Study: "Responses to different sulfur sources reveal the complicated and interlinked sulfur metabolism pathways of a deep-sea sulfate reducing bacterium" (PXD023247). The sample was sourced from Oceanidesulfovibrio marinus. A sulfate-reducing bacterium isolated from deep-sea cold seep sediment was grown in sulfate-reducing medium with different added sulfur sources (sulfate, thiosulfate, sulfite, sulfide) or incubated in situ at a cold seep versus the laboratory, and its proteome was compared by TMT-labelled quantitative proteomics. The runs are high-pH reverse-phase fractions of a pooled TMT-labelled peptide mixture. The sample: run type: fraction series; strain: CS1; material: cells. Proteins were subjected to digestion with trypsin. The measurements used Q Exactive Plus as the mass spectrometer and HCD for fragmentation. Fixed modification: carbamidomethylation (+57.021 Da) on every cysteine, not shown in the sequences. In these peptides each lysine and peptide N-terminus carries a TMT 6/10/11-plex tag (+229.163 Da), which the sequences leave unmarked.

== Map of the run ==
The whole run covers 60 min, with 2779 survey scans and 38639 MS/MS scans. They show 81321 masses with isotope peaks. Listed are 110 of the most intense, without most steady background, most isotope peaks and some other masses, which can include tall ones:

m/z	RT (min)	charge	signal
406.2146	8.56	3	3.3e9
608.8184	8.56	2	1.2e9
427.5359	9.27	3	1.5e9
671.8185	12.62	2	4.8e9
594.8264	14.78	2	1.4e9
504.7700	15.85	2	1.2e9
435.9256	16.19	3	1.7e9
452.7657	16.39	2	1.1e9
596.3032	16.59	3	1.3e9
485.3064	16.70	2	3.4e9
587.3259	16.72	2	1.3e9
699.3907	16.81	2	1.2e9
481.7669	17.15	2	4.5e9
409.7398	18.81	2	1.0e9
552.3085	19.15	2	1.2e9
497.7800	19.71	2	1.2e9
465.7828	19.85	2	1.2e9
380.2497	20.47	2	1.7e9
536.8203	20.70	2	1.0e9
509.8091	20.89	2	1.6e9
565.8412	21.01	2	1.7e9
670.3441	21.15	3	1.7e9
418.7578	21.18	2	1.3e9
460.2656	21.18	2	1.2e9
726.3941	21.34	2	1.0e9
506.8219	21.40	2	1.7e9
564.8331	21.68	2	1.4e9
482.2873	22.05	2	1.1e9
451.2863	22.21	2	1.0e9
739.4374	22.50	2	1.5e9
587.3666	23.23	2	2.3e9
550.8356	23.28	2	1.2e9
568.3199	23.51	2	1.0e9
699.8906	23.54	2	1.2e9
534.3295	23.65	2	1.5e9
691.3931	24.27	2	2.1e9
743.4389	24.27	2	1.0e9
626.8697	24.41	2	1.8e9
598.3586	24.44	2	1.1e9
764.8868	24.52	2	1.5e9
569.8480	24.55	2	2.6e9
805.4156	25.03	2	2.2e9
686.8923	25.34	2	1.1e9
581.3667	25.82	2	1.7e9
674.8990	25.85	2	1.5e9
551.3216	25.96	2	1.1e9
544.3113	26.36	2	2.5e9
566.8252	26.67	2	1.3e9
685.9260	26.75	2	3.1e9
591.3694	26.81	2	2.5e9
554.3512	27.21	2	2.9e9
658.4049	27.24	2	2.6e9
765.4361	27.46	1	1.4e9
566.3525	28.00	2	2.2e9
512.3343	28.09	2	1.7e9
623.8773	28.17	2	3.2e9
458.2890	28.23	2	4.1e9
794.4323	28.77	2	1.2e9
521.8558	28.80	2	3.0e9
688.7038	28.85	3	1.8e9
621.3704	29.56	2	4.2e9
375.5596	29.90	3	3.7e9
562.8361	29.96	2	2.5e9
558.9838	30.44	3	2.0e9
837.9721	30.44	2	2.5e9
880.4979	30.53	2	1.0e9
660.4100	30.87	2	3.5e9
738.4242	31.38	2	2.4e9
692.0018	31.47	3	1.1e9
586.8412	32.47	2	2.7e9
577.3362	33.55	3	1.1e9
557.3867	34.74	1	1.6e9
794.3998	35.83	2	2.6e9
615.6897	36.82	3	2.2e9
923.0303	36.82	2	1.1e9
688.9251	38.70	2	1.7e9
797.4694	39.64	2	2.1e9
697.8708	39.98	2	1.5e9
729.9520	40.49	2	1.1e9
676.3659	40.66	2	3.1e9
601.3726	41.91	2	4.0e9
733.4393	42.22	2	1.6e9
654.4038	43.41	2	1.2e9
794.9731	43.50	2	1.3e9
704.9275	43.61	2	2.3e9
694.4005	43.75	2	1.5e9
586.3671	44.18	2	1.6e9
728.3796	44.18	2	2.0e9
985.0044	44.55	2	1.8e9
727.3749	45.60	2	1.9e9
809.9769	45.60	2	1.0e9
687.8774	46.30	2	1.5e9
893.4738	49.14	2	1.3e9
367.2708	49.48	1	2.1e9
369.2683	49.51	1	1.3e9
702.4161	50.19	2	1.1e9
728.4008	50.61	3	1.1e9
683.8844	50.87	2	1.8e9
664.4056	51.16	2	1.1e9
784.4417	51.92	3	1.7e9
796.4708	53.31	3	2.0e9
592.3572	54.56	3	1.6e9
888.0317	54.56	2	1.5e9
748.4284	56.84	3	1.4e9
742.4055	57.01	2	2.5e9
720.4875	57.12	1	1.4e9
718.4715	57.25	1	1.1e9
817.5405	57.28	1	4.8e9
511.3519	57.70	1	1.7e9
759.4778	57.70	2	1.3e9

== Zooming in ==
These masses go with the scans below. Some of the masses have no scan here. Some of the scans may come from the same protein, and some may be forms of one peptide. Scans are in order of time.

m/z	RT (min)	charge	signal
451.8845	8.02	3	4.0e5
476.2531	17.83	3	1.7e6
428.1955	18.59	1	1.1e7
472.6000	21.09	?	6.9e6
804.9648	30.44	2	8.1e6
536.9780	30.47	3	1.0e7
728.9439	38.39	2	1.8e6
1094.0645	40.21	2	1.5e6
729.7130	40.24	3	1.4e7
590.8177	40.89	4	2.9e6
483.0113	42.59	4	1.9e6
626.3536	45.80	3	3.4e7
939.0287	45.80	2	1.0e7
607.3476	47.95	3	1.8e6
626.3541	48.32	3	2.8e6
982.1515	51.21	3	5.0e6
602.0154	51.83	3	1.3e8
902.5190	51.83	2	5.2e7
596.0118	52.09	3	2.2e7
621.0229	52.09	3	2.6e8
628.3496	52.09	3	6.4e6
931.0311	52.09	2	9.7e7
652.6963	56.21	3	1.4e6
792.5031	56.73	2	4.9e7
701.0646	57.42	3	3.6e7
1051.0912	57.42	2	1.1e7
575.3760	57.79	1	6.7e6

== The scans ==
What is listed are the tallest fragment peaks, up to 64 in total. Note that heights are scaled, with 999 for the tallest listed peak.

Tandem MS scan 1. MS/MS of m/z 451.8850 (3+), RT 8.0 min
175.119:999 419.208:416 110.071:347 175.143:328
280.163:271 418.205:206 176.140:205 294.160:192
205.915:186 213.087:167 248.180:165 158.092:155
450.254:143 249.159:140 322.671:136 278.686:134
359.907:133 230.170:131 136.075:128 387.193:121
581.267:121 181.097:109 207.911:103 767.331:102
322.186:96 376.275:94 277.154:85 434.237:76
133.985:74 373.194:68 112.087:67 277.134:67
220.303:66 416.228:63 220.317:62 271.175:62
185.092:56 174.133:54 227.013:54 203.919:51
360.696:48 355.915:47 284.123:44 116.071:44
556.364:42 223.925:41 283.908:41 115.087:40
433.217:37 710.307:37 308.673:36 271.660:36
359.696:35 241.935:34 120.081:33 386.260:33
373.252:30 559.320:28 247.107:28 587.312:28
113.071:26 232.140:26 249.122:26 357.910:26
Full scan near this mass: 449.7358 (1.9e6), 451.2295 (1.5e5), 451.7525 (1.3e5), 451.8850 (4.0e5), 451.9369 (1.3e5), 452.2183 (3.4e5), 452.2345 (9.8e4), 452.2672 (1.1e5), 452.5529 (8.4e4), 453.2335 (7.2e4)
Candidate: YGHGEYGGER (0.99)
Source protein: Alcohol dehydrogenase (DQK91_13180, A0A6P1ZFD1)
Fragment ions:
| m/z | ion |
|---|---|
| 110.071 | imm(H) |
| 112.087 | imm(R-NH3) |
| 136.075 | imm(Y) |
| 158.092 | y1-NH3 |
| 175.119 | y1 |
| 181.097 | y3(2+) |
| 230.170 | cleaved tag |
| 294.160 | b3(2+) |
| 322.671 | b4(2+) |
| 387.193 | b5(2+) |
| 418.205 | y4 |
| 450.254 | b2 |
| 559.320 | a3 |
| 581.267 | y5 |
| 587.312 | b3 |
| 710.307 | y6 |
| 767.331 | y7 |

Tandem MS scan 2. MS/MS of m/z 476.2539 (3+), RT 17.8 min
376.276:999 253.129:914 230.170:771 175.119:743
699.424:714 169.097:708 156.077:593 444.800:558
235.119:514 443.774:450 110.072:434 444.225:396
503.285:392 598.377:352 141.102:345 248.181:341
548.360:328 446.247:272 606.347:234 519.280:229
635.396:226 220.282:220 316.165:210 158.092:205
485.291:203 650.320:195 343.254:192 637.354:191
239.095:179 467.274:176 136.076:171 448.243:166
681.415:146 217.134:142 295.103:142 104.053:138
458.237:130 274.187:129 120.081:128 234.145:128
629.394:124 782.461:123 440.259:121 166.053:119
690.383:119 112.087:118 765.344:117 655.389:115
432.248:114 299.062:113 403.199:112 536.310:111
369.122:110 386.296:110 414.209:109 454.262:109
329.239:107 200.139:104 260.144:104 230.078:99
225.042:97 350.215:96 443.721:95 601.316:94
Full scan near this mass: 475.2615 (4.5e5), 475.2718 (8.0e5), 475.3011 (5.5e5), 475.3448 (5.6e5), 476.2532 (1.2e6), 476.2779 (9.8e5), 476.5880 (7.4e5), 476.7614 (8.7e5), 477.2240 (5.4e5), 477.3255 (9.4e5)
Candidate: M[Oxidation]AAMDNATK (0.70); else MAAM[Oxidation]DNATK (0.15)
The peaks do not settle the modification site.
Source protein: ATP synthase gamma chain (atpG, A0A6P1ZK43)
Fragment ions (first sequence):
| m/z | ion |
|---|---|
| 104.053 | imm(M) |
| 230.170 | cleaved tag |
| 376.276 | y1 |
| 448.243 | b2 |
| 519.280 | b3 |
| 548.360 | y3 |
| 650.320 | b4 |
| 765.344 | b5 |

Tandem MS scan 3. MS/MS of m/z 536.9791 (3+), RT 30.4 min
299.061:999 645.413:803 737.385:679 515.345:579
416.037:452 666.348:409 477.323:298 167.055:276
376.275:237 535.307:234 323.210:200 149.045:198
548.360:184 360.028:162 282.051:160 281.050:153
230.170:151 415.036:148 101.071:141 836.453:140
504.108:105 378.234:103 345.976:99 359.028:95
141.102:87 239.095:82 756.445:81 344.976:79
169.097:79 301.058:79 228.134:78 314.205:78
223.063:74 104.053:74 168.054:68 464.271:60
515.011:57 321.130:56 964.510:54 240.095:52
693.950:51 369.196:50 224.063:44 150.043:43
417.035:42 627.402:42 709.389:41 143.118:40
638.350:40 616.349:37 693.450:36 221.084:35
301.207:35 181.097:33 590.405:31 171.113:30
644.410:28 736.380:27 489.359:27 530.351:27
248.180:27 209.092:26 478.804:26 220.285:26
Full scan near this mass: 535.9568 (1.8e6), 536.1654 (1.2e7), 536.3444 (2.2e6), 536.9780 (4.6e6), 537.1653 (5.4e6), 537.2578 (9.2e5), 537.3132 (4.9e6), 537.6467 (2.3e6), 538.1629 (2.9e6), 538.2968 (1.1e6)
Candidate: AYAMAVQPATK (0.99)
Source protein: Type I-E CRISPR-associated protein Cas5/CasD (cas5e, A0ABX6NCV5)
Fragment ions:
| m/z | ion |
|---|---|
| 101.071 | imm(Q) |
| 104.053 | imm(M) |
| 141.102 | internal PA-CO |
| 143.118 | internal AV-CO |
| 169.097 | internal PA |
| 171.113 | internal AV |
| 228.134 | internal VQ |
| 230.170 | cleaved tag |
| 301.207 | b1 |
| 314.205 | y4-H2O(2+) |
| 323.210 | y4(2+) |
| 376.275 | y1 |
| 378.234 | y5-H2O(2+) |
| 464.271 | b2 |
| 477.323 | y2 |
| 530.351 | y3-H2O |
| 535.307 | b3 |
| 548.360 | y3 |
| 627.402 | y4-H2O |
| 638.350 | a4 |
| 645.413 | y4 |
| 666.348 | b4 |
| 709.389 | a5 |
| 737.385 | b5 |
| 756.445 | y5-NH3 |
| 836.453 | b6 |
| 964.510 | b7 |

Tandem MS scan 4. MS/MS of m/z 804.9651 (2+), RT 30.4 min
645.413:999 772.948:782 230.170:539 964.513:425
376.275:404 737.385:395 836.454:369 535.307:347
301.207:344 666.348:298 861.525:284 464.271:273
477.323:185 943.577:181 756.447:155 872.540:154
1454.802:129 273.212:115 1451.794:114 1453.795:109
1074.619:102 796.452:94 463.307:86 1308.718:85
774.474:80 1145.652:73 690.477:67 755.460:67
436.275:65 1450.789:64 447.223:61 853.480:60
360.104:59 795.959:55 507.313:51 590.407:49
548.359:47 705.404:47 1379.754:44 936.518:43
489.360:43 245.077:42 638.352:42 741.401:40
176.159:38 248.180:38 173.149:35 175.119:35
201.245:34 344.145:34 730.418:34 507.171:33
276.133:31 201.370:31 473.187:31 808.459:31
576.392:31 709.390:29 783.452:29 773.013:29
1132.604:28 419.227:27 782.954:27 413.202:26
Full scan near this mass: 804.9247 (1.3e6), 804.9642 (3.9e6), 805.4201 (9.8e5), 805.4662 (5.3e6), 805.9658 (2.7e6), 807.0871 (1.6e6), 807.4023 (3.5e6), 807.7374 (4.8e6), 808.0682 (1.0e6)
The same neutral mass as scan 3, at another charge and at about the same time. Shared peaks include scan 3's b4, b5, b6, b7, y1, y2, y3 and y4.
Candidate: AYAMAVQPATK (0.99)
Source protein: Type I-E CRISPR-associated protein Cas5/CasD (cas5e, A0ABX6NCV5)
Fragment ions:
| m/z | ion |
|---|---|
| 230.170 | cleaved tag |
| 273.212 | a1 |
| 301.207 | b1 |
| 376.275 | y1 |
| 436.275 | a2 |
| 464.271 | b2 |
| 477.323 | y2 |
| 507.313 | a3 |
| 535.307 | b3 |
| 548.359 | y3 |
| 638.352 | a4 |
| 645.413 | y4 |
| 666.348 | b4 |
| 709.390 | a5 |
| 737.385 | b5 |
| 755.460 | y5-H2O |
| 756.447 | y5-NH3 |
| 795.959 | parent-H2O(2+) |
| 796.452 | parent-NH3(2+) |
| 808.459 | a6 |
| 836.454 | b6 |
| 872.540 | y6 |
| 936.518 | a7 |
| 943.577 | y7 |
| 964.513 | b7 |
| 1074.619 | y8 |
| 1132.604 | b9 |
| 1145.652 | y9 |
| 1308.718 | y10 |

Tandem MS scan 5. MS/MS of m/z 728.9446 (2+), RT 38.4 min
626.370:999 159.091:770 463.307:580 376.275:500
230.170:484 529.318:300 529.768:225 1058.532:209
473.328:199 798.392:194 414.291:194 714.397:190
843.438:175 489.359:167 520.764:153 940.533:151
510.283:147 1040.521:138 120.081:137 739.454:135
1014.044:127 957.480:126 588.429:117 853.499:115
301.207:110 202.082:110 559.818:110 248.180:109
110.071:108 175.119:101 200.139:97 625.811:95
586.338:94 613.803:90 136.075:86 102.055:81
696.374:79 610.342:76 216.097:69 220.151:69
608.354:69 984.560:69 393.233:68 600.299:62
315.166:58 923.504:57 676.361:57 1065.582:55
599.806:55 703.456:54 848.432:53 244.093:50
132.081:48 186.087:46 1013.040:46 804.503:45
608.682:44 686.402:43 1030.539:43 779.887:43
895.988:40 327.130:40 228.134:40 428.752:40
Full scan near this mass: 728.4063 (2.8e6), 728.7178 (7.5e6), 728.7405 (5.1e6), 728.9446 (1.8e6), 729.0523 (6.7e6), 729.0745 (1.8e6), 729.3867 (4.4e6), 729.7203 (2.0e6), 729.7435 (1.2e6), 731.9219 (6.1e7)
Candidate: ADEVGGLIPK (0.90)
Source protein: Type I-E CRISPR-associated protein Cas5/CasD (cas5e, A0ABX6NCV5)
Fragment ions:
| m/z | ion |
|---|---|
| 102.055 | imm(E) |
| 230.170 | cleaved tag |
| 301.207 | b1 |
| 376.275 | y1 |
| 473.328 | y2 |
| 984.560 | b8 |
Probably mixed in: AIDGQENTWSNIYSK [z=3] - b2 414.291, y2 463.307, b3 529.318, b4 586.338, y3 626.370, b5 714.397, y4 739.454, b6 843.438, y5 853.499, y6 940.533, b7 957.480, b8 1058.532

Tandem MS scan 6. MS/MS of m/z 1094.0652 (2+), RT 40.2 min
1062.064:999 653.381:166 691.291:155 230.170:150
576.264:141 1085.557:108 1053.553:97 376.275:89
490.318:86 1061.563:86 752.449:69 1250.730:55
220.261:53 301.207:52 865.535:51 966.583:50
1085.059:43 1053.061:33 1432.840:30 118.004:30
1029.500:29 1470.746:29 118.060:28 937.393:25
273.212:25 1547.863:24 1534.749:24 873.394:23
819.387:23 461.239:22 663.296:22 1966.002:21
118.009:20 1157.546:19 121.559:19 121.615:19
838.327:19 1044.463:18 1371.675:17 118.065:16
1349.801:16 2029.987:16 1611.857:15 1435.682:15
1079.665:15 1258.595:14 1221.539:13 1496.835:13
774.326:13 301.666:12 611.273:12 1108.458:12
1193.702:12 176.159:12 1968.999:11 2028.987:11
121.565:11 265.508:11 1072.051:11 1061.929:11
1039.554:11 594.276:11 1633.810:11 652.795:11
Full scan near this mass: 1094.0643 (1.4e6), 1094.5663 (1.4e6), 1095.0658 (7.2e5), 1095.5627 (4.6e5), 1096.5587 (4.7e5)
Candidate: ACDDM[Oxidation]VGNLTLVYNK (0.99)
Source protein: ATP synthase gamma chain (atpG, A0A6P1ZK43)
Fragment ions:
| m/z | ion |
|---|---|
| 230.170 | cleaved tag |
| 273.212 | a1 |
| 301.207 | b1 |
| 376.275 | y1 |
| 461.239 | b2 |
| 490.318 | y2 |
| 576.264 | b3 |
| 653.381 | y3 |
| 663.296 | a4 |
| 691.291 | b4 |
| 752.449 | y4 |
| 774.326 | b5-CH4SO |
| 838.327 | b5 |
| 865.535 | y5 |
| 873.394 | b6-CH4SO |
| 937.393 | b6 |
| 966.583 | y6 |
| 1044.463 | b8-CH4SO |
| 1062.064 | parent-CH4SO(2+) |
| 1079.665 | y7 |
| 1085.059 | parent-H2O(2+) |
| 1085.557 | parent-NH3(2+) |
| 1108.458 | b8 |
| 1157.546 | b9-CH4SO |
| 1193.702 | y8 |
| 1221.539 | b9 |
| 1250.730 | y9 |
| 1258.595 | b10-CH4SO |
| 1349.801 | y10 |
| 1371.675 | b11-CH4SO |
| 1432.840 | y11-CH4SO |
| 1435.682 | b11 |
| 1470.746 | b12-CH4SO |
| 1496.835 | y11 |
| 1534.749 | b12 |
| 1547.863 | y12-CH4SO |
| 1611.857 | y12 |
| 1633.810 | b13-CH4SO |

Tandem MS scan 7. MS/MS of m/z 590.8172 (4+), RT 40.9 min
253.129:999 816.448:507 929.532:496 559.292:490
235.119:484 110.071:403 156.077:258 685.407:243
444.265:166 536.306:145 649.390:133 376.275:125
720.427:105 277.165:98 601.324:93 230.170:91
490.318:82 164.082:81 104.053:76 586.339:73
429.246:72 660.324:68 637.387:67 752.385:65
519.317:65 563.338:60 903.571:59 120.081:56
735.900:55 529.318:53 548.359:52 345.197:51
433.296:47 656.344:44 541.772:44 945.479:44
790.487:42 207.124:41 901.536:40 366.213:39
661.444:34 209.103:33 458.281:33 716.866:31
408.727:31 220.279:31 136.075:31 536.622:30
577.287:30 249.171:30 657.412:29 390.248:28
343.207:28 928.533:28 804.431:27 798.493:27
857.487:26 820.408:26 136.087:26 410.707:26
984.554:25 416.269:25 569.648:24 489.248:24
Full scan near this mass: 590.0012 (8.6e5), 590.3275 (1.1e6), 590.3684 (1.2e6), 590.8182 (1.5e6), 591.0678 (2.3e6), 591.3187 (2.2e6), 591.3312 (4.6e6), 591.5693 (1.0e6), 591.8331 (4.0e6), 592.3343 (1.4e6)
Candidate: VDDPPHSLNDLAHALCK (0.99)
Source protein: Type I-E CRISPR-associated protein Cas5/CasD (cas5e, A0ABX6NCV5)
Fragment ions:
| m/z | ion |
|---|---|
| 110.071 | imm(H) |
| 230.170 | cleaved tag |
| 376.275 | y1 |
| 416.269 | a2 |
| 429.246 | y5(2+) |
| 444.265 | b2 |
| 489.248 | b7(2+) |
| 536.306 | y2 |
| 536.622 | y12(3+) |
| 559.292 | b3 |
| 601.324 | y14(3+) |
| 649.390 | y3 |
| 656.344 | b4 |
| 660.324 | b10(2+) |
| 716.866 | b11(2+) |
| 720.427 | y4 |
| 735.900 | y11(2+) |
| 752.385 | b12(2+) |
| 804.431 | y12(2+) |
| 857.487 | y5 |

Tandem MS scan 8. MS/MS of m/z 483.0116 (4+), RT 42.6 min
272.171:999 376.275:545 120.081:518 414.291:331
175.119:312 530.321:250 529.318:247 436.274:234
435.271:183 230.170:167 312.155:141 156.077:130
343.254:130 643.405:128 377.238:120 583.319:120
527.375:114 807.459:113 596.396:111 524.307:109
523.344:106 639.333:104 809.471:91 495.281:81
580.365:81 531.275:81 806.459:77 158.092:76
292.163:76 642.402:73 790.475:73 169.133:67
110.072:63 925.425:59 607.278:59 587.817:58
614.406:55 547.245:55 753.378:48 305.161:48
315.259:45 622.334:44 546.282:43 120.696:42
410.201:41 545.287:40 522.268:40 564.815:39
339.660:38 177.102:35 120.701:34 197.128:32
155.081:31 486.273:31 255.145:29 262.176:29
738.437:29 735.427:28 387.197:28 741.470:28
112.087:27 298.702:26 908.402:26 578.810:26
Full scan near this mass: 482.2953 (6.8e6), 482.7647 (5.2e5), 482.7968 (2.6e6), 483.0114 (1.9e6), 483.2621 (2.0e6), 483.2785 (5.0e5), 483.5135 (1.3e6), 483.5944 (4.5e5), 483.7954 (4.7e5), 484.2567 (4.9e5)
Candidate: no peptide assigned

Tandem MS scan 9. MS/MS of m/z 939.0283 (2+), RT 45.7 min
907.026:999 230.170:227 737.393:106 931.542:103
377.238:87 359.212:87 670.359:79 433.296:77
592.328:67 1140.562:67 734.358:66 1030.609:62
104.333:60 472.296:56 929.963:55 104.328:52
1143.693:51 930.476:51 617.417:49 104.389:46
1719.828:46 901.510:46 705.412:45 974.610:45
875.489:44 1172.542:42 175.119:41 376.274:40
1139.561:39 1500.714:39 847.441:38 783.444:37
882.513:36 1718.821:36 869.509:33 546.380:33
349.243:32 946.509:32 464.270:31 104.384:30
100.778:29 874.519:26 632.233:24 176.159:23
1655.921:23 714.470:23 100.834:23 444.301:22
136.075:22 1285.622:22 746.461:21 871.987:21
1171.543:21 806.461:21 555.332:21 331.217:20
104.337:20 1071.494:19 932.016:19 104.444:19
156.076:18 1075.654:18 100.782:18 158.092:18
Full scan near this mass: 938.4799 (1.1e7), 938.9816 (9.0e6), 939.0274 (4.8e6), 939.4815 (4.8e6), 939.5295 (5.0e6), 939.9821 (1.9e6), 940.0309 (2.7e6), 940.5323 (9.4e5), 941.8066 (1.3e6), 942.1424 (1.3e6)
Candidate: ELM[Oxidation]DIVGGAEALKG (0.99)
Source protein: ATP synthase gamma chain (atpG, A0A6P1ZK43)
Fragment ions:
| m/z | ion |
|---|---|
| 230.170 | cleaved tag |
| 331.217 | a1 |
| 359.212 | b1 |
| 433.296 | y2 |
| 444.301 | a2 |
| 472.296 | b2 |
| 546.380 | y3 |
| 555.332 | b3-CH4SO |
| 617.417 | y4 |
| 670.359 | b4-CH4SO |
| 734.358 | b4 |
| 746.461 | y5 |
| 783.444 | b5-CH4SO |
| 847.441 | b5 |
| 874.519 | y7 |
| 882.513 | b6-CH4SO |
| 901.510 | b13(2+) |
| 907.026 | parent-CH4SO(2+) |
| 931.542 | y8 |
| 946.509 | b6 |
| 1030.609 | y9 |
| 1143.693 | y10 |
Probably mixed in: FSQITSMDLSAYAGR [z=2] - y1 175.119, b2 464.270, b3 592.328, b4 705.412, y7 737.393, b5 806.461, b8 1139.561, y11 1171.543

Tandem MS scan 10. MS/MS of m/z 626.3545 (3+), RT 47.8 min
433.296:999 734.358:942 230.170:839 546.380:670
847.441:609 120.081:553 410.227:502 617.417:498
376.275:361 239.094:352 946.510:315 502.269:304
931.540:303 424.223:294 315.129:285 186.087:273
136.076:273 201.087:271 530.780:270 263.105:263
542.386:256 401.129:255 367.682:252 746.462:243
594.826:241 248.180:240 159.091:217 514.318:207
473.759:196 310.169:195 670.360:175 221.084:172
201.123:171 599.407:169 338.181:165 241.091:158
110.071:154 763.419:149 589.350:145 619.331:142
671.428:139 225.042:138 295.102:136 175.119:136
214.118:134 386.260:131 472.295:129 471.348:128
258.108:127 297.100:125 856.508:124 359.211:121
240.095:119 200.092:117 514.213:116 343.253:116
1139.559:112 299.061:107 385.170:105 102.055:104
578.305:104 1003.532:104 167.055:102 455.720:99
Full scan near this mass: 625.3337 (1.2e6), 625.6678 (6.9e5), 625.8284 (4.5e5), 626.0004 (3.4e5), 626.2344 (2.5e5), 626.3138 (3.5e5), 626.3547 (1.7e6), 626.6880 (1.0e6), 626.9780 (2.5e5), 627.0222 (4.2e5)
Same neutral mass as scan 9, in a different charge state, but 2 min later. The peaks in common include scan 9's b4, b5, b6, y2, y3, y4, y5 and y8.
Candidate: ELM[Oxidation]DIVGGAEALKG (0.99)
Source protein: ATP synthase gamma chain (atpG, A0A6P1ZK43)
Fragment ions:
| m/z | ion |
|---|---|
| 102.055 | imm(E) |
| 186.087 | internal GGA |
| 214.118 | internal VGG |
| 230.170 | cleaved tag |
| 258.108 | internal GAE |
| 315.129 | internal GGAE |
| 359.211 | b1 |
| 433.296 | y2 |
| 472.295 | b2 |
| 542.386 | internal ALK |
| 546.380 | y3 |
| 599.407 | y4-H2O |
| 617.417 | y4 |
| 619.331 | b3 |
| 670.360 | b4-CH4SO |
| 671.428 | internal EALK |
| 734.358 | b4 |
| 746.462 | y5 |
| 847.441 | b5 |
| 856.508 | y7-H2O |
| 931.540 | y8 |
| 946.510 | b6 |
| 1003.532 | b7 |

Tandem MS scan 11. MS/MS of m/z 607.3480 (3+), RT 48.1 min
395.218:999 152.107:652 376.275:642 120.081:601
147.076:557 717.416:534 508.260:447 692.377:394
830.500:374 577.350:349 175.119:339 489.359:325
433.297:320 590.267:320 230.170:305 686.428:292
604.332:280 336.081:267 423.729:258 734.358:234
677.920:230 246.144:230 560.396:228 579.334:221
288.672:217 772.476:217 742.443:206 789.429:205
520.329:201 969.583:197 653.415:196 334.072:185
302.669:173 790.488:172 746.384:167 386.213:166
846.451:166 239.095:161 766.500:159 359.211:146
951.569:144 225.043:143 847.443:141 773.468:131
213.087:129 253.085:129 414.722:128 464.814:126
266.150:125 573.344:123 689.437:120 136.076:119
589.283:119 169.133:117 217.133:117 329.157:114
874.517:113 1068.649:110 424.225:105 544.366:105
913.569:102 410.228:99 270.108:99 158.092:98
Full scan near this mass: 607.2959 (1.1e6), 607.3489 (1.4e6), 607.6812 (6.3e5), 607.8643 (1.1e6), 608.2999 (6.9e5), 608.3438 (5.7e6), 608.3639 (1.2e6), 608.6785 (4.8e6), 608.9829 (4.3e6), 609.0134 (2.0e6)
Against scan 10, the neutral mass is about 57.02 Da lighter. Recurring here: scan 10's b1, b4 and b5. Shifted by that mass: scan 10's y2 to 376.275 (y1 here), y3 to 489.359 (y2 here), y4 to 560.396 (y3 here), y5 to 689.437 (y4 here), y8 to 874.517 (y7 here).
Candidate: ELM[Oxidation]DIVGGAEALK (0.90)
Source protein: ATP synthase gamma chain (atpG, A0A6P1ZK43)
Fragment ions:
| m/z | ion |
|---|---|
| 230.170 | cleaved tag |
| 359.211 | b1 |
| 376.275 | y1 |
| 489.359 | y2 |
| 560.396 | y3 |
| 689.437 | y4 |
| 734.358 | b4 |
| 847.443 | b5 |
| 874.517 | y7 |

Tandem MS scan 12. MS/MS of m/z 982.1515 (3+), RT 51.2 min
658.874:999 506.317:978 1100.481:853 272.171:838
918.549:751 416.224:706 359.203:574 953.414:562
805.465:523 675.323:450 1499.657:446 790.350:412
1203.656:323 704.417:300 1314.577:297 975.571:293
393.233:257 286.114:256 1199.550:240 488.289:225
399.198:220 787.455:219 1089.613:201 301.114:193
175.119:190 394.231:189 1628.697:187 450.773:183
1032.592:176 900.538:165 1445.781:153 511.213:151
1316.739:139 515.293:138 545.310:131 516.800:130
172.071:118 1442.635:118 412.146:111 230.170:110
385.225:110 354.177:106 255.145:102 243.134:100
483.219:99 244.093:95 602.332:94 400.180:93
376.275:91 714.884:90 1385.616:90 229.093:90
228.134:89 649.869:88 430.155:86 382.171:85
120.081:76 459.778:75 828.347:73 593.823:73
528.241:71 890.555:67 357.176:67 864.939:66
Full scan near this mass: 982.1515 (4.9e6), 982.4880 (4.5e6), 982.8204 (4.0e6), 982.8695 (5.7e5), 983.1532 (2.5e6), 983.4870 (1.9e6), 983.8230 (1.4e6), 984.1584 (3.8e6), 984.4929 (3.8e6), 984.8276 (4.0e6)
Candidate: YLPTTLGGGNLEGGADVFYDCVGSPR (0.99)
Source protein: Alcohol dehydrogenase (DQK91_13180, A0A6P1ZFD1)
Fragment ions:
| m/z | ion |
|---|---|
| 120.081 | imm(F) |
| 172.071 | internal GN |
| 175.119 | y1 |
| 228.134 | internal NL |
| 229.093 | internal GGN |
| 230.170 | cleaved tag |
| 243.134 | internal LE |
| 244.093 | internal EGG |
| 255.145 | y2-NH3 |
| 272.171 | y2 |
| 286.114 | internal GGGN |
| 301.114 | internal GGAD |
| 357.176 | internal NLE |
| 359.203 | y3 |
| 393.233 | b1 |
| 399.198 | y4-NH3 |
| 416.224 | y4 |
| 506.317 | b2 |
| 515.293 | y5 |
| 675.323 | y6 |
| 704.417 | b4 |
| 787.455 | b5-H2O |
| 790.350 | y7 |
| 805.465 | b5 |
| 890.555 | a6 |
| 900.538 | b6-H2O |
| 918.549 | b6 |
| 953.414 | y8 |
| 975.571 | b7 |
| 1032.592 | b8 |
| 1089.613 | b9 |
| 1100.481 | y9 |
| 1199.550 | y10 |
| 1203.656 | b10 |
| 1314.577 | y11 |
| 1316.739 | b11 |
| 1385.616 | y12 |
| 1442.635 | y13 |
| 1445.781 | b12 |
| 1499.657 | y14 |
| 1628.697 | y15 |

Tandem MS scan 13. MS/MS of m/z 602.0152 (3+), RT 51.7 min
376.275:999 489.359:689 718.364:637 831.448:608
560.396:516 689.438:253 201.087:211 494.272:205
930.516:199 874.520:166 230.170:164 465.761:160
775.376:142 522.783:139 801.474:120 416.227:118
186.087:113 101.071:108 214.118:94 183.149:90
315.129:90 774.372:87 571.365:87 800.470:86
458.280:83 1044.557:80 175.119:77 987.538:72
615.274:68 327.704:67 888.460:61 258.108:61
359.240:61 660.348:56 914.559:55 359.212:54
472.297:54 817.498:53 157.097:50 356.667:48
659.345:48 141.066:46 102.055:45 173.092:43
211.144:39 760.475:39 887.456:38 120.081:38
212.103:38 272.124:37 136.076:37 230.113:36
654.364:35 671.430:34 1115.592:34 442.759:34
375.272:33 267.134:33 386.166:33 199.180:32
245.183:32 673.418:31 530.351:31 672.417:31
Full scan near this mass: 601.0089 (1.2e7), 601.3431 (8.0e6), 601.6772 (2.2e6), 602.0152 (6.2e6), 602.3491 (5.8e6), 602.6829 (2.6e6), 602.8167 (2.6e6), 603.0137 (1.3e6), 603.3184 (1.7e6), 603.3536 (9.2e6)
Compared with scan 11, this peptide measures about 16.00 Da lighter. The peaks in common include that scan's b1, y1, y2, y3, y4 and y7. Shifted by that mass: that scan's b4 to 718.364, b5 to 831.448.
Candidate: ELMDIVGGAEALK (0.99)
Source protein: ATP synthase gamma chain (atpG, A0A6P1ZK43)
Fragment ions:
| m/z | ion |
|---|---|
| 102.055 | imm(E) |
| 157.097 | internal VG |
| 173.092 | internal AE-CO |
| 186.087 | internal GGA |
| 201.087 | internal AE |
| 214.118 | internal VGG |
| 230.170 | cleaved tag |
| 245.183 | y2(2+) |
| 258.108 | internal GAE |
| 272.124 | internal AEA |
| 315.129 | internal GGAE |
| 359.212 | b1 |
| 376.275 | y1 |
| 472.297 | b2 |
| 489.359 | y2 |
| 560.396 | y3 |
| 671.430 | y4-H2O |
| 672.417 | y4-NH3 |
| 689.438 | y4 |
| 718.364 | b4 |
| 760.475 | y5 |
| 800.470 | y6-NH3 |
| 817.498 | y6 |
| 831.448 | b5 |
| 874.520 | y7 |
| 930.516 | b6 |
| 987.538 | b7 |
| 1044.557 | b8 |
| 1115.592 | b9 |

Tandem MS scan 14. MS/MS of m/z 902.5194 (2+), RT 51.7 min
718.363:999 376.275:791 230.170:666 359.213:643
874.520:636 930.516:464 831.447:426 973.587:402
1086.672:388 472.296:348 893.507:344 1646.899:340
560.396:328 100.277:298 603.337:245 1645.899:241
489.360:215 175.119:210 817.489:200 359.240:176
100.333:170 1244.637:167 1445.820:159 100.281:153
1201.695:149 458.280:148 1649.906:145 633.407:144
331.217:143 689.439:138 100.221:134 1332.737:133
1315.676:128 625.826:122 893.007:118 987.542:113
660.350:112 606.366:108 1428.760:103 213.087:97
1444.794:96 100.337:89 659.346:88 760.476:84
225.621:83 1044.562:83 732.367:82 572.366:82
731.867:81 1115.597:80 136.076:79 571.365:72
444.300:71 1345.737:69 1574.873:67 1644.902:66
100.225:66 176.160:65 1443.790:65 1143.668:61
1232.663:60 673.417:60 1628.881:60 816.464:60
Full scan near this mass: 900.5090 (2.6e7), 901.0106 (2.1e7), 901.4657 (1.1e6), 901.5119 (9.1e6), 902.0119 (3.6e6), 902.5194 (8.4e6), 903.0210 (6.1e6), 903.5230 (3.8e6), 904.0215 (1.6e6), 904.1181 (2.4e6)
The same neutral mass as scan 13, in a different charge state and at about the same time. Recurring here: that scan's b8, b9, y1, y2, y3, y4, y5 and y7.
Candidate: ELMDIVGGAEALK (0.99)
Source protein: ATP synthase gamma chain (atpG, A0A6P1ZK43)
Fragment ions:
| m/z | ion |
|---|---|
| 230.170 | cleaved tag |
| 331.217 | a1 |
| 359.213 | b1 |
| 376.275 | y1 |
| 444.300 | a2 |
| 472.296 | b2 |
| 489.360 | y2 |
| 560.396 | y3 |
| 603.337 | b3 |
| 689.439 | y4 |
| 718.363 | b4 |
| 760.476 | y5 |
| 831.447 | b5 |
| 874.520 | y7 |
| 893.507 | parent-H2O(2+) |
| 930.516 | b6 |
| 973.587 | y8 |
| 987.542 | b7 |
| 1044.562 | b8 |
| 1086.672 | y9 |
| 1115.597 | b9 |
| 1201.695 | y10 |
| 1244.637 | b10 |
| 1315.676 | b11 |
| 1332.737 | y11 |
| 1428.760 | b12 |
| 1445.820 | y12 |

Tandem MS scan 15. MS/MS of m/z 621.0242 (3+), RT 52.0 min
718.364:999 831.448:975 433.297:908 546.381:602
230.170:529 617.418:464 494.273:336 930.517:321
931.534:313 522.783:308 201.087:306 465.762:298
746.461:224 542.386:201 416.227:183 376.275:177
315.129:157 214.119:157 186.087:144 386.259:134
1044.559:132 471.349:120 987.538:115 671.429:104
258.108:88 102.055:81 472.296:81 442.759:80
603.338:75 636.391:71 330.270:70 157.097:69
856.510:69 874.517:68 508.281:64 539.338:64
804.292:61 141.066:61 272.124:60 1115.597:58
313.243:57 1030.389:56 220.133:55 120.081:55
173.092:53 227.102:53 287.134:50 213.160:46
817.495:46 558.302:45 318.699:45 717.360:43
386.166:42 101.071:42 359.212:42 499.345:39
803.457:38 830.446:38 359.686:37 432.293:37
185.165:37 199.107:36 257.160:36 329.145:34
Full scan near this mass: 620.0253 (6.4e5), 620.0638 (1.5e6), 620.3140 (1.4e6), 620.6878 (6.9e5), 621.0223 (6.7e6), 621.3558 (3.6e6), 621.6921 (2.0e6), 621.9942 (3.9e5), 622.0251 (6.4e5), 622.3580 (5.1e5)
Compared with scan 10, this peptide measures about 15.99 Da lighter. Shared peaks include that scan's b1, b2, y2, y3, y4, y5 and y8. Shifted by that mass: scan 10's b3 to 603.338, b4 to 718.364, b5 to 831.448, b6 to 930.517, b7 to 987.538.
Candidate: ELMDIVGGAEALKG (0.99)
Source protein: ATP synthase gamma chain (atpG, A0A6P1ZK43)
Fragment ions:
| m/z | ion |
|---|---|
| 102.055 | imm(E) |
| 157.097 | internal VG |
| 173.092 | internal AE-CO |
| 185.165 | internal IV-CO |
| 186.087 | internal GGA |
| 201.087 | internal AE |
| 213.160 | internal IV |
| 214.119 | internal VGG |
| 230.170 | cleaved tag |
| 258.108 | internal GAE |
| 272.124 | internal AEA |
| 315.129 | internal GGAE |
| 329.145 | internal GAEA |
| 359.212 | b1 |
| 433.297 | y2 |
| 471.349 | internal LK |
| 472.296 | b2 |
| 542.386 | internal ALK |
| 546.381 | y3 |
| 603.338 | b3 |
| 617.418 | y4 |
| 671.429 | internal EALK |
| 718.364 | b4 |
| 746.461 | y5 |
| 803.457 | a5 |
| 817.495 | y6 |
| 831.448 | b5 |
| 856.510 | y7-H2O |
| 874.517 | y7 |
| 930.517 | b6 |
| 931.534 | y8 |
| 987.538 | b7 |
| 1044.559 | b8 |
| 1115.597 | b9 |

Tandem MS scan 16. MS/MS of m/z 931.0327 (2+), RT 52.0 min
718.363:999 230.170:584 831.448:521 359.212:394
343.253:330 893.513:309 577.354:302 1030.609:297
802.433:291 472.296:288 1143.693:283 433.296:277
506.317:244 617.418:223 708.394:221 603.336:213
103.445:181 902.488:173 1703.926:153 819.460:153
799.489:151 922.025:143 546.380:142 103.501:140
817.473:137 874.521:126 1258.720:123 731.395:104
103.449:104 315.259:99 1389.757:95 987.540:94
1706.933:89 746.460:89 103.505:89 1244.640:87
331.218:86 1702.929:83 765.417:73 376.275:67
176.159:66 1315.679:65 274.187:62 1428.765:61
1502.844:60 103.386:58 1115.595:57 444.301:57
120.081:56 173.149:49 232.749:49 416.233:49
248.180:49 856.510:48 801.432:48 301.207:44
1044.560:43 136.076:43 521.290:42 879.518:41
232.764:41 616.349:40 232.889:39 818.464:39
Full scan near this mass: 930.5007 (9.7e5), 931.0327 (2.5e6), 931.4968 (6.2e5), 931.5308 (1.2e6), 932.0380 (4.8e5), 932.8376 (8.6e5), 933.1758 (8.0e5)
Same neutral mass as scan 15, in a different charge state and at about the same time. The peaks in common include scan 15's b7, b8, b9, y2, y3, y4, y5 and y7.
Candidate: ELMDIVGGAEALKG (0.99)
Source protein: ATP synthase gamma chain (atpG, A0A6P1ZK43)
Fragment ions:
| m/z | ion |
|---|---|
| 230.170 | cleaved tag |
| 331.218 | a1 |
| 359.212 | b1 |
| 433.296 | y2 |
| 444.301 | a2 |
| 472.296 | b2 |
| 546.380 | y3 |
| 603.336 | b3 |
| 617.418 | y4 |
| 718.363 | b4 |
| 746.460 | y5 |
| 799.489 | y6-H2O |
| 831.448 | b5 |
| 856.510 | y7-H2O |
| 874.521 | y7 |
| 893.513 | b13(2+) |
| 922.025 | parent-H2O(2+) |
| 987.540 | b7 |
| 1030.609 | y9 |
| 1044.560 | b8 |
| 1115.595 | b9 |
| 1143.693 | y10 |
| 1244.640 | b10 |
| 1258.720 | y11 |
| 1315.679 | b11 |
| 1389.757 | y12 |
| 1428.765 | b12 |
| 1502.844 | y13 |

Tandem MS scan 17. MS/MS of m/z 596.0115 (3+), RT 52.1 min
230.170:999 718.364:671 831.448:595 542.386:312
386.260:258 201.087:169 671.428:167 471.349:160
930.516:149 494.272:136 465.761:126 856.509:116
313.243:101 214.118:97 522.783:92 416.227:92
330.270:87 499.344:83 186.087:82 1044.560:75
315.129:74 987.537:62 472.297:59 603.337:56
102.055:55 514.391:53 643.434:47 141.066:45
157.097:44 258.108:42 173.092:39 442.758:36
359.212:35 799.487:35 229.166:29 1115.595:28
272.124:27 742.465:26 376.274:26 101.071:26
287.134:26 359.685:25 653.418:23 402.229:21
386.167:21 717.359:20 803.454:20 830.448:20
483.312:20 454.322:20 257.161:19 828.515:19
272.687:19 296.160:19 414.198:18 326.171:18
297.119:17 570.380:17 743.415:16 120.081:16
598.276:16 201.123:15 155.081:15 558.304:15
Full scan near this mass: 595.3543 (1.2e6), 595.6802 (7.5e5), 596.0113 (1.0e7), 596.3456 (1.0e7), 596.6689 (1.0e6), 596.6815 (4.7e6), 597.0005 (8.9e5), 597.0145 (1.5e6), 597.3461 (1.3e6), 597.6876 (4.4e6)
Candidate: none found

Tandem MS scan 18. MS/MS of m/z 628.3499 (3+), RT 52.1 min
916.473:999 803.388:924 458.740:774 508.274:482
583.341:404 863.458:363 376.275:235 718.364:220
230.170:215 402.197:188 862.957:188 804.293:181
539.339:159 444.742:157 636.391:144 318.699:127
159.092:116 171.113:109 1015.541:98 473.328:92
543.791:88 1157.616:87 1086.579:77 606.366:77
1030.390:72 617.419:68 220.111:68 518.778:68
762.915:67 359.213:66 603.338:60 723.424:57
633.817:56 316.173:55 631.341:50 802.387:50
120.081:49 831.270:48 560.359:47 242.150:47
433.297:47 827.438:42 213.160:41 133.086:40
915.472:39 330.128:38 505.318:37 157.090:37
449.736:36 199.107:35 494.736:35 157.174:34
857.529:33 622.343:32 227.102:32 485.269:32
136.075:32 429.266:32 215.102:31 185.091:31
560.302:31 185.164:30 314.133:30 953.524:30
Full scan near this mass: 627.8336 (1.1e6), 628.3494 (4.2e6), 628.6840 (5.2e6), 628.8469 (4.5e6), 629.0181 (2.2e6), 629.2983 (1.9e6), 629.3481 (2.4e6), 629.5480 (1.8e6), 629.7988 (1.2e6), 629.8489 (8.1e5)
Candidate: ELMDIVGGAEALKG + a sodium ion in place of a proton (+21.982 Da) (site open) (0.30)
Source protein: ATP synthase gamma chain (atpG, A0A6P1ZK43), if the peptide is right
Fragment ions:
| m/z | ion |
|---|---|
| 230.170 | cleaved tag |
| 359.213 | b1 |
| 433.297 | y2 |
| 583.341 | y10(2+) |
| 603.338 | b3 |
| 617.419 | y4 |
| 622.343 | parent-H2O(3+) |
| 718.364 | b4 |
| 762.915 | y13(2+) |
| 953.524 | y8 |

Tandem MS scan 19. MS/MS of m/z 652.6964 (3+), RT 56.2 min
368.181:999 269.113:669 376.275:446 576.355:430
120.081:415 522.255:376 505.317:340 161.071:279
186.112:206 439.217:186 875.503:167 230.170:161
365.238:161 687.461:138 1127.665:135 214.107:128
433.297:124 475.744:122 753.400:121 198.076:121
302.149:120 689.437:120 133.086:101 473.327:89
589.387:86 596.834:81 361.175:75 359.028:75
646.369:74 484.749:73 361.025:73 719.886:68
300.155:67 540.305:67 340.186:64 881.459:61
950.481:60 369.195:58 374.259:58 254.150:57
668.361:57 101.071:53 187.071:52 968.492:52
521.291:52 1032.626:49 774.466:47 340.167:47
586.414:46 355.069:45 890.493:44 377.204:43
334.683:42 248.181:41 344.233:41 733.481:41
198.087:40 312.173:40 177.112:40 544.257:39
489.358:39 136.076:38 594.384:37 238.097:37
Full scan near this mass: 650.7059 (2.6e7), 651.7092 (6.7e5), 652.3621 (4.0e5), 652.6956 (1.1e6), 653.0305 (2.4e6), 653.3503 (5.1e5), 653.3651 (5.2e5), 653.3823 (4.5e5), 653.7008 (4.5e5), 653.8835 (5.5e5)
Candidate: no reliable match

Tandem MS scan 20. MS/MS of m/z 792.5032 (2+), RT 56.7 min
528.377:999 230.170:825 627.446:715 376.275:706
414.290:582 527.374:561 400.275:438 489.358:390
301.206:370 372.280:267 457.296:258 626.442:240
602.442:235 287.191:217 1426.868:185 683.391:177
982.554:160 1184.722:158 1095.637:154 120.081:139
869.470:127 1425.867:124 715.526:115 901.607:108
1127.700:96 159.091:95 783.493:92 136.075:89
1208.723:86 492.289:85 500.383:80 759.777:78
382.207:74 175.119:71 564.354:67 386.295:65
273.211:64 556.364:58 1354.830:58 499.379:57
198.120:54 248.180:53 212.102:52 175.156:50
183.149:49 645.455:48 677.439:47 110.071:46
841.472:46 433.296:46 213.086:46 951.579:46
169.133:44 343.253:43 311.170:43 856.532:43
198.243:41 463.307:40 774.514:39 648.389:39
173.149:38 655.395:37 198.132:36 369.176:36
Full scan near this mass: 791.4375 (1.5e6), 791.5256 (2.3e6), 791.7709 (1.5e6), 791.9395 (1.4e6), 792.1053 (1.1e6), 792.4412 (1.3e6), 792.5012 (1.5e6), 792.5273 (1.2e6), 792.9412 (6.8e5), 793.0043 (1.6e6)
Candidate: GIGPEWLILK (0.99)
Source protein: Alcohol dehydrogenase (DQK91_13180, A0A6P1ZFD1)
Fragment ions:
| m/z | ion |
|---|---|
| 159.091 | imm(W) |
| 230.170 | cleaved tag |
| 287.191 | b1 |
| 372.280 | a2 |
| 376.275 | y1 |
| 400.275 | b2 |
| 457.296 | b3 |
| 489.358 | y2 |
| 564.354 | y7(2+) |
| 602.442 | y3 |
| 655.395 | a5 |
| 683.391 | b5 |
| 715.526 | y4 |
| 783.493 | parent-H2O(2+) |
| 841.472 | a6 |
| 869.470 | b6 |
| 901.607 | y5 |
| 982.554 | b7 |
| 1095.637 | b8 |
| 1127.700 | y7 |
| 1184.722 | y8 |
| 1208.723 | b9 |

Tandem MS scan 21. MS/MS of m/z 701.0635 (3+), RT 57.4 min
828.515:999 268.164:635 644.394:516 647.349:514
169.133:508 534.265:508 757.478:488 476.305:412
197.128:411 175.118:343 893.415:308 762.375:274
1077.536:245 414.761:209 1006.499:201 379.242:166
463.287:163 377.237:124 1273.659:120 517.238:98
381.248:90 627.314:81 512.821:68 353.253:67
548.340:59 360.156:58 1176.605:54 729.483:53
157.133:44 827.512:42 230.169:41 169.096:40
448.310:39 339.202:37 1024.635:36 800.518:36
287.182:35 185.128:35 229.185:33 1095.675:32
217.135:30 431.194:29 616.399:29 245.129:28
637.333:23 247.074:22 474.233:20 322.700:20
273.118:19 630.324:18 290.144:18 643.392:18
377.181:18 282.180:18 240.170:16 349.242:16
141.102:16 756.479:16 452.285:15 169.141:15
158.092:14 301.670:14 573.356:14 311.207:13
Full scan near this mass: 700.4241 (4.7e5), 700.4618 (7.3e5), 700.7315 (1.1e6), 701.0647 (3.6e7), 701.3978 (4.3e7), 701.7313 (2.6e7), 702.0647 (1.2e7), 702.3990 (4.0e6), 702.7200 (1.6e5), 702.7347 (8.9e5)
Candidate: FVPALAPVALMDIPFDR (0.99)
Source protein: Alcohol dehydrogenase (DQK91_13180, A0A6P1ZFD1)
Fragment ions:
| m/z | ion |
|---|---|
| 141.102 | internal PA-CO |
| 157.133 | internal AL-CO |
| 158.092 | y1-NH3 |
| 169.096 | internal PA |
| 169.133 | internal VP-CO |
| 175.118 | y1 |
| 185.128 | internal AL |
| 197.128 | internal VP |
| 217.135 | internal LM-CO |
| 230.169 | cleaved tag |
| 245.129 | internal LM |
| 247.074 | internal MD |
| 268.164 | internal VPA |
| 273.118 | y2-NH3 |
| 282.180 | internal PAL |
| 290.144 | y2 |
| 339.202 | internal APVA |
| 349.242 | a1 |
| 360.156 | internal LMD |
| 377.237 | b1 |
| 381.248 | internal VPAL |
| 431.194 | internal ALMD |
| 448.310 | a2 |
| 476.305 | b2 |
| 517.238 | y4-NH3 |
| 534.265 | y4 |
| 573.356 | b3 |
| 616.399 | a4 |
| 627.314 | internal PVALMD |
| 630.324 | y5-NH3 |
| 637.333 | y11(2+) |
| 644.394 | b4 |
| 647.349 | y5 |
| 729.483 | a5 |
| 757.478 | b5 |
| 762.375 | y6 |
| 800.518 | a6 |
| 828.515 | b6 |
| 893.415 | y7 |
| 1006.499 | y8 |
| 1024.635 | b8 |
| 1077.536 | y9 |
| 1095.675 | b9 |
| 1176.605 | y10 |
| 1273.659 | y11 |

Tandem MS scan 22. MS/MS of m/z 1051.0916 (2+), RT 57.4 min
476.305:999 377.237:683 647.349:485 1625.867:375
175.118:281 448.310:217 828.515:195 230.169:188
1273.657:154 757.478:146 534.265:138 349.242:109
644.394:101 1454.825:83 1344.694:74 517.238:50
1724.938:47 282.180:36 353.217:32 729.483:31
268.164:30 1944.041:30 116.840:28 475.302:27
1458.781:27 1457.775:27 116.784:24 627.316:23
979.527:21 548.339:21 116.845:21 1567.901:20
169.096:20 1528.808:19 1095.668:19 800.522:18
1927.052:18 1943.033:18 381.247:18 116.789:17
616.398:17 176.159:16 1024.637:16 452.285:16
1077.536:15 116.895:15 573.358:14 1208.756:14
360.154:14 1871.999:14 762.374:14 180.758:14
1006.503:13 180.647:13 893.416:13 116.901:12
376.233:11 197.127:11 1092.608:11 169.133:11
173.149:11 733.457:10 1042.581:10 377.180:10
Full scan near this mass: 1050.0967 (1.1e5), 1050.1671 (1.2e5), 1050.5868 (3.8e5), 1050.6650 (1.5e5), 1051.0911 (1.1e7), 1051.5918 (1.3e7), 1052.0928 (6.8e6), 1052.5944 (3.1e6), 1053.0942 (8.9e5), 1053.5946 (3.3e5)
Same neutral mass as scan 21, at another charge and at about the same time. Recurring here: that scan's y1, y4, y5, y6, y7, y8, y9 and y11.
Candidate: FVPALAPVALMDIPFDR (0.99)
Source protein: Alcohol dehydrogenase (DQK91_13180, A0A6P1ZFD1)
Fragment ions:
| m/z | ion |
|---|---|
| 169.096 | internal PA |
| 169.133 | internal VP-CO |
| 175.118 | y1 |
| 197.127 | internal VP |
| 230.169 | cleaved tag |
| 268.164 | internal VPA |
| 282.180 | internal PAL |
| 349.242 | a1 |
| 353.217 | internal PALA |
| 360.154 | internal LMD |
| 377.237 | b1 |
| 381.247 | internal VPAL |
| 448.310 | a2 |
| 476.305 | b2 |
| 517.238 | y4-NH3 |
| 534.265 | y4 |
| 573.358 | b3 |
| 616.398 | a4 |
| 627.316 | internal PVALMD |
| 644.394 | b4 |
| 647.349 | y5 |
| 729.483 | a5 |
| 757.478 | b5 |
| 762.374 | y6 |
| 800.522 | a6 |
| 828.515 | b6 |
| 893.416 | y7 |
| 1006.503 | y8 |
| 1024.637 | b8 |
| 1042.581 | parent-NH3(2+) |
| 1077.536 | y9 |
| 1095.668 | b9 |
| 1208.756 | b10 |
| 1273.657 | y11 |
| 1344.694 | y12 |
| 1454.825 | b12 |
| 1457.775 | y13 |
| 1458.781 | y13 iso1 |
| 1528.808 | y14 |
| 1567.901 | b13 |
| 1625.867 | y15 |
| 1724.938 | y16 |
| 1927.052 | b16 |

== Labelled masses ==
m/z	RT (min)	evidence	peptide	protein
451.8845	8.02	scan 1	YGHGEYGGER	Alcohol dehydrogenase (A0A6P1ZFD1)
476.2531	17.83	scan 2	M[Oxidation]AAMDNATK (site uncertain)	atpG
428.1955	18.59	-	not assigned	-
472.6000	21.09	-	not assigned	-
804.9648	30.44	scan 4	AYAMAVQPATK	cas5e
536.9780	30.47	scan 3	AYAMAVQPATK	cas5e
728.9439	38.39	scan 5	ADEVGGLIPK	cas5e
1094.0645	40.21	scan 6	ACDDM[Oxidation]VGNLTLVYNK	atpG
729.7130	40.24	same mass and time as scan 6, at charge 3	ACDDM[Oxidation]VGNLTLVYNK	atpG
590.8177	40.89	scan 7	VDDPPHSLNDLAHALCK	cas5e
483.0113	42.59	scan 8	not assigned	-
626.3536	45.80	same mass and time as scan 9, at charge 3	ELM[Oxidation]DIVGGAEALKG	atpG
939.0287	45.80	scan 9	ELM[Oxidation]DIVGGAEALKG	atpG
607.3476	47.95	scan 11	ELM[Oxidation]DIVGGAEALK	atpG
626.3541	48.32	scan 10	ELM[Oxidation]DIVGGAEALKG	atpG
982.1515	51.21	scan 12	YLPTTLGGGNLEGGADVFYDCVGSPR	Alcohol dehydrogenase (A0A6P1ZFD1)
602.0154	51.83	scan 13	ELMDIVGGAEALK	atpG
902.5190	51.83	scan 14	ELMDIVGGAEALK	atpG
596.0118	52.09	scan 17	not assigned	-
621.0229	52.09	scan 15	ELMDIVGGAEALKG	atpG
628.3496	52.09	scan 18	ELMDIVGGAEALKG + a sodium ion in place of a proton (+21.982 Da) (site open) (only a guess)	atpG, if the peptide is right
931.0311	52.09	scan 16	ELMDIVGGAEALKG	atpG
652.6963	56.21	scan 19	not assigned	-
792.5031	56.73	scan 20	GIGPEWLILK	Alcohol dehydrogenase (A0A6P1ZFD1)
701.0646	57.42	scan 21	FVPALAPVALMDIPFDR	Alcohol dehydrogenase (A0A6P1ZFD1)
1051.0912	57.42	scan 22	FVPALAPVALMDIPFDR	Alcohol dehydrogenase (A0A6P1ZFD1)
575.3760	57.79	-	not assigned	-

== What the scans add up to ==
- Scans 1, 12, 20, 21 and 22: 4 peptides of Alcohol dehydrogenase (DQK91_13180, A0A6P1ZFD1). These scans cover residues 27-43, 50-59, 275-300 and 345-354 of its 409 residues.
- Scans 2, 6, 9, 10, 11, 13, 14, 15 and 16: 4 peptides of ATP synthase gamma chain (atpG, A0A6P1ZK43). These scans cover residues 250-273 and 282-295 of its 295 residues. Scan 18 may belong here too.
- Scans 3, 4, 5 and 7: 3 peptides of Type I-E CRISPR-associated protein Cas5/CasD (cas5e, A0ABX6NCV5). These scans cover residues 60-70, 95-104 and 131-147 of its 245 residues.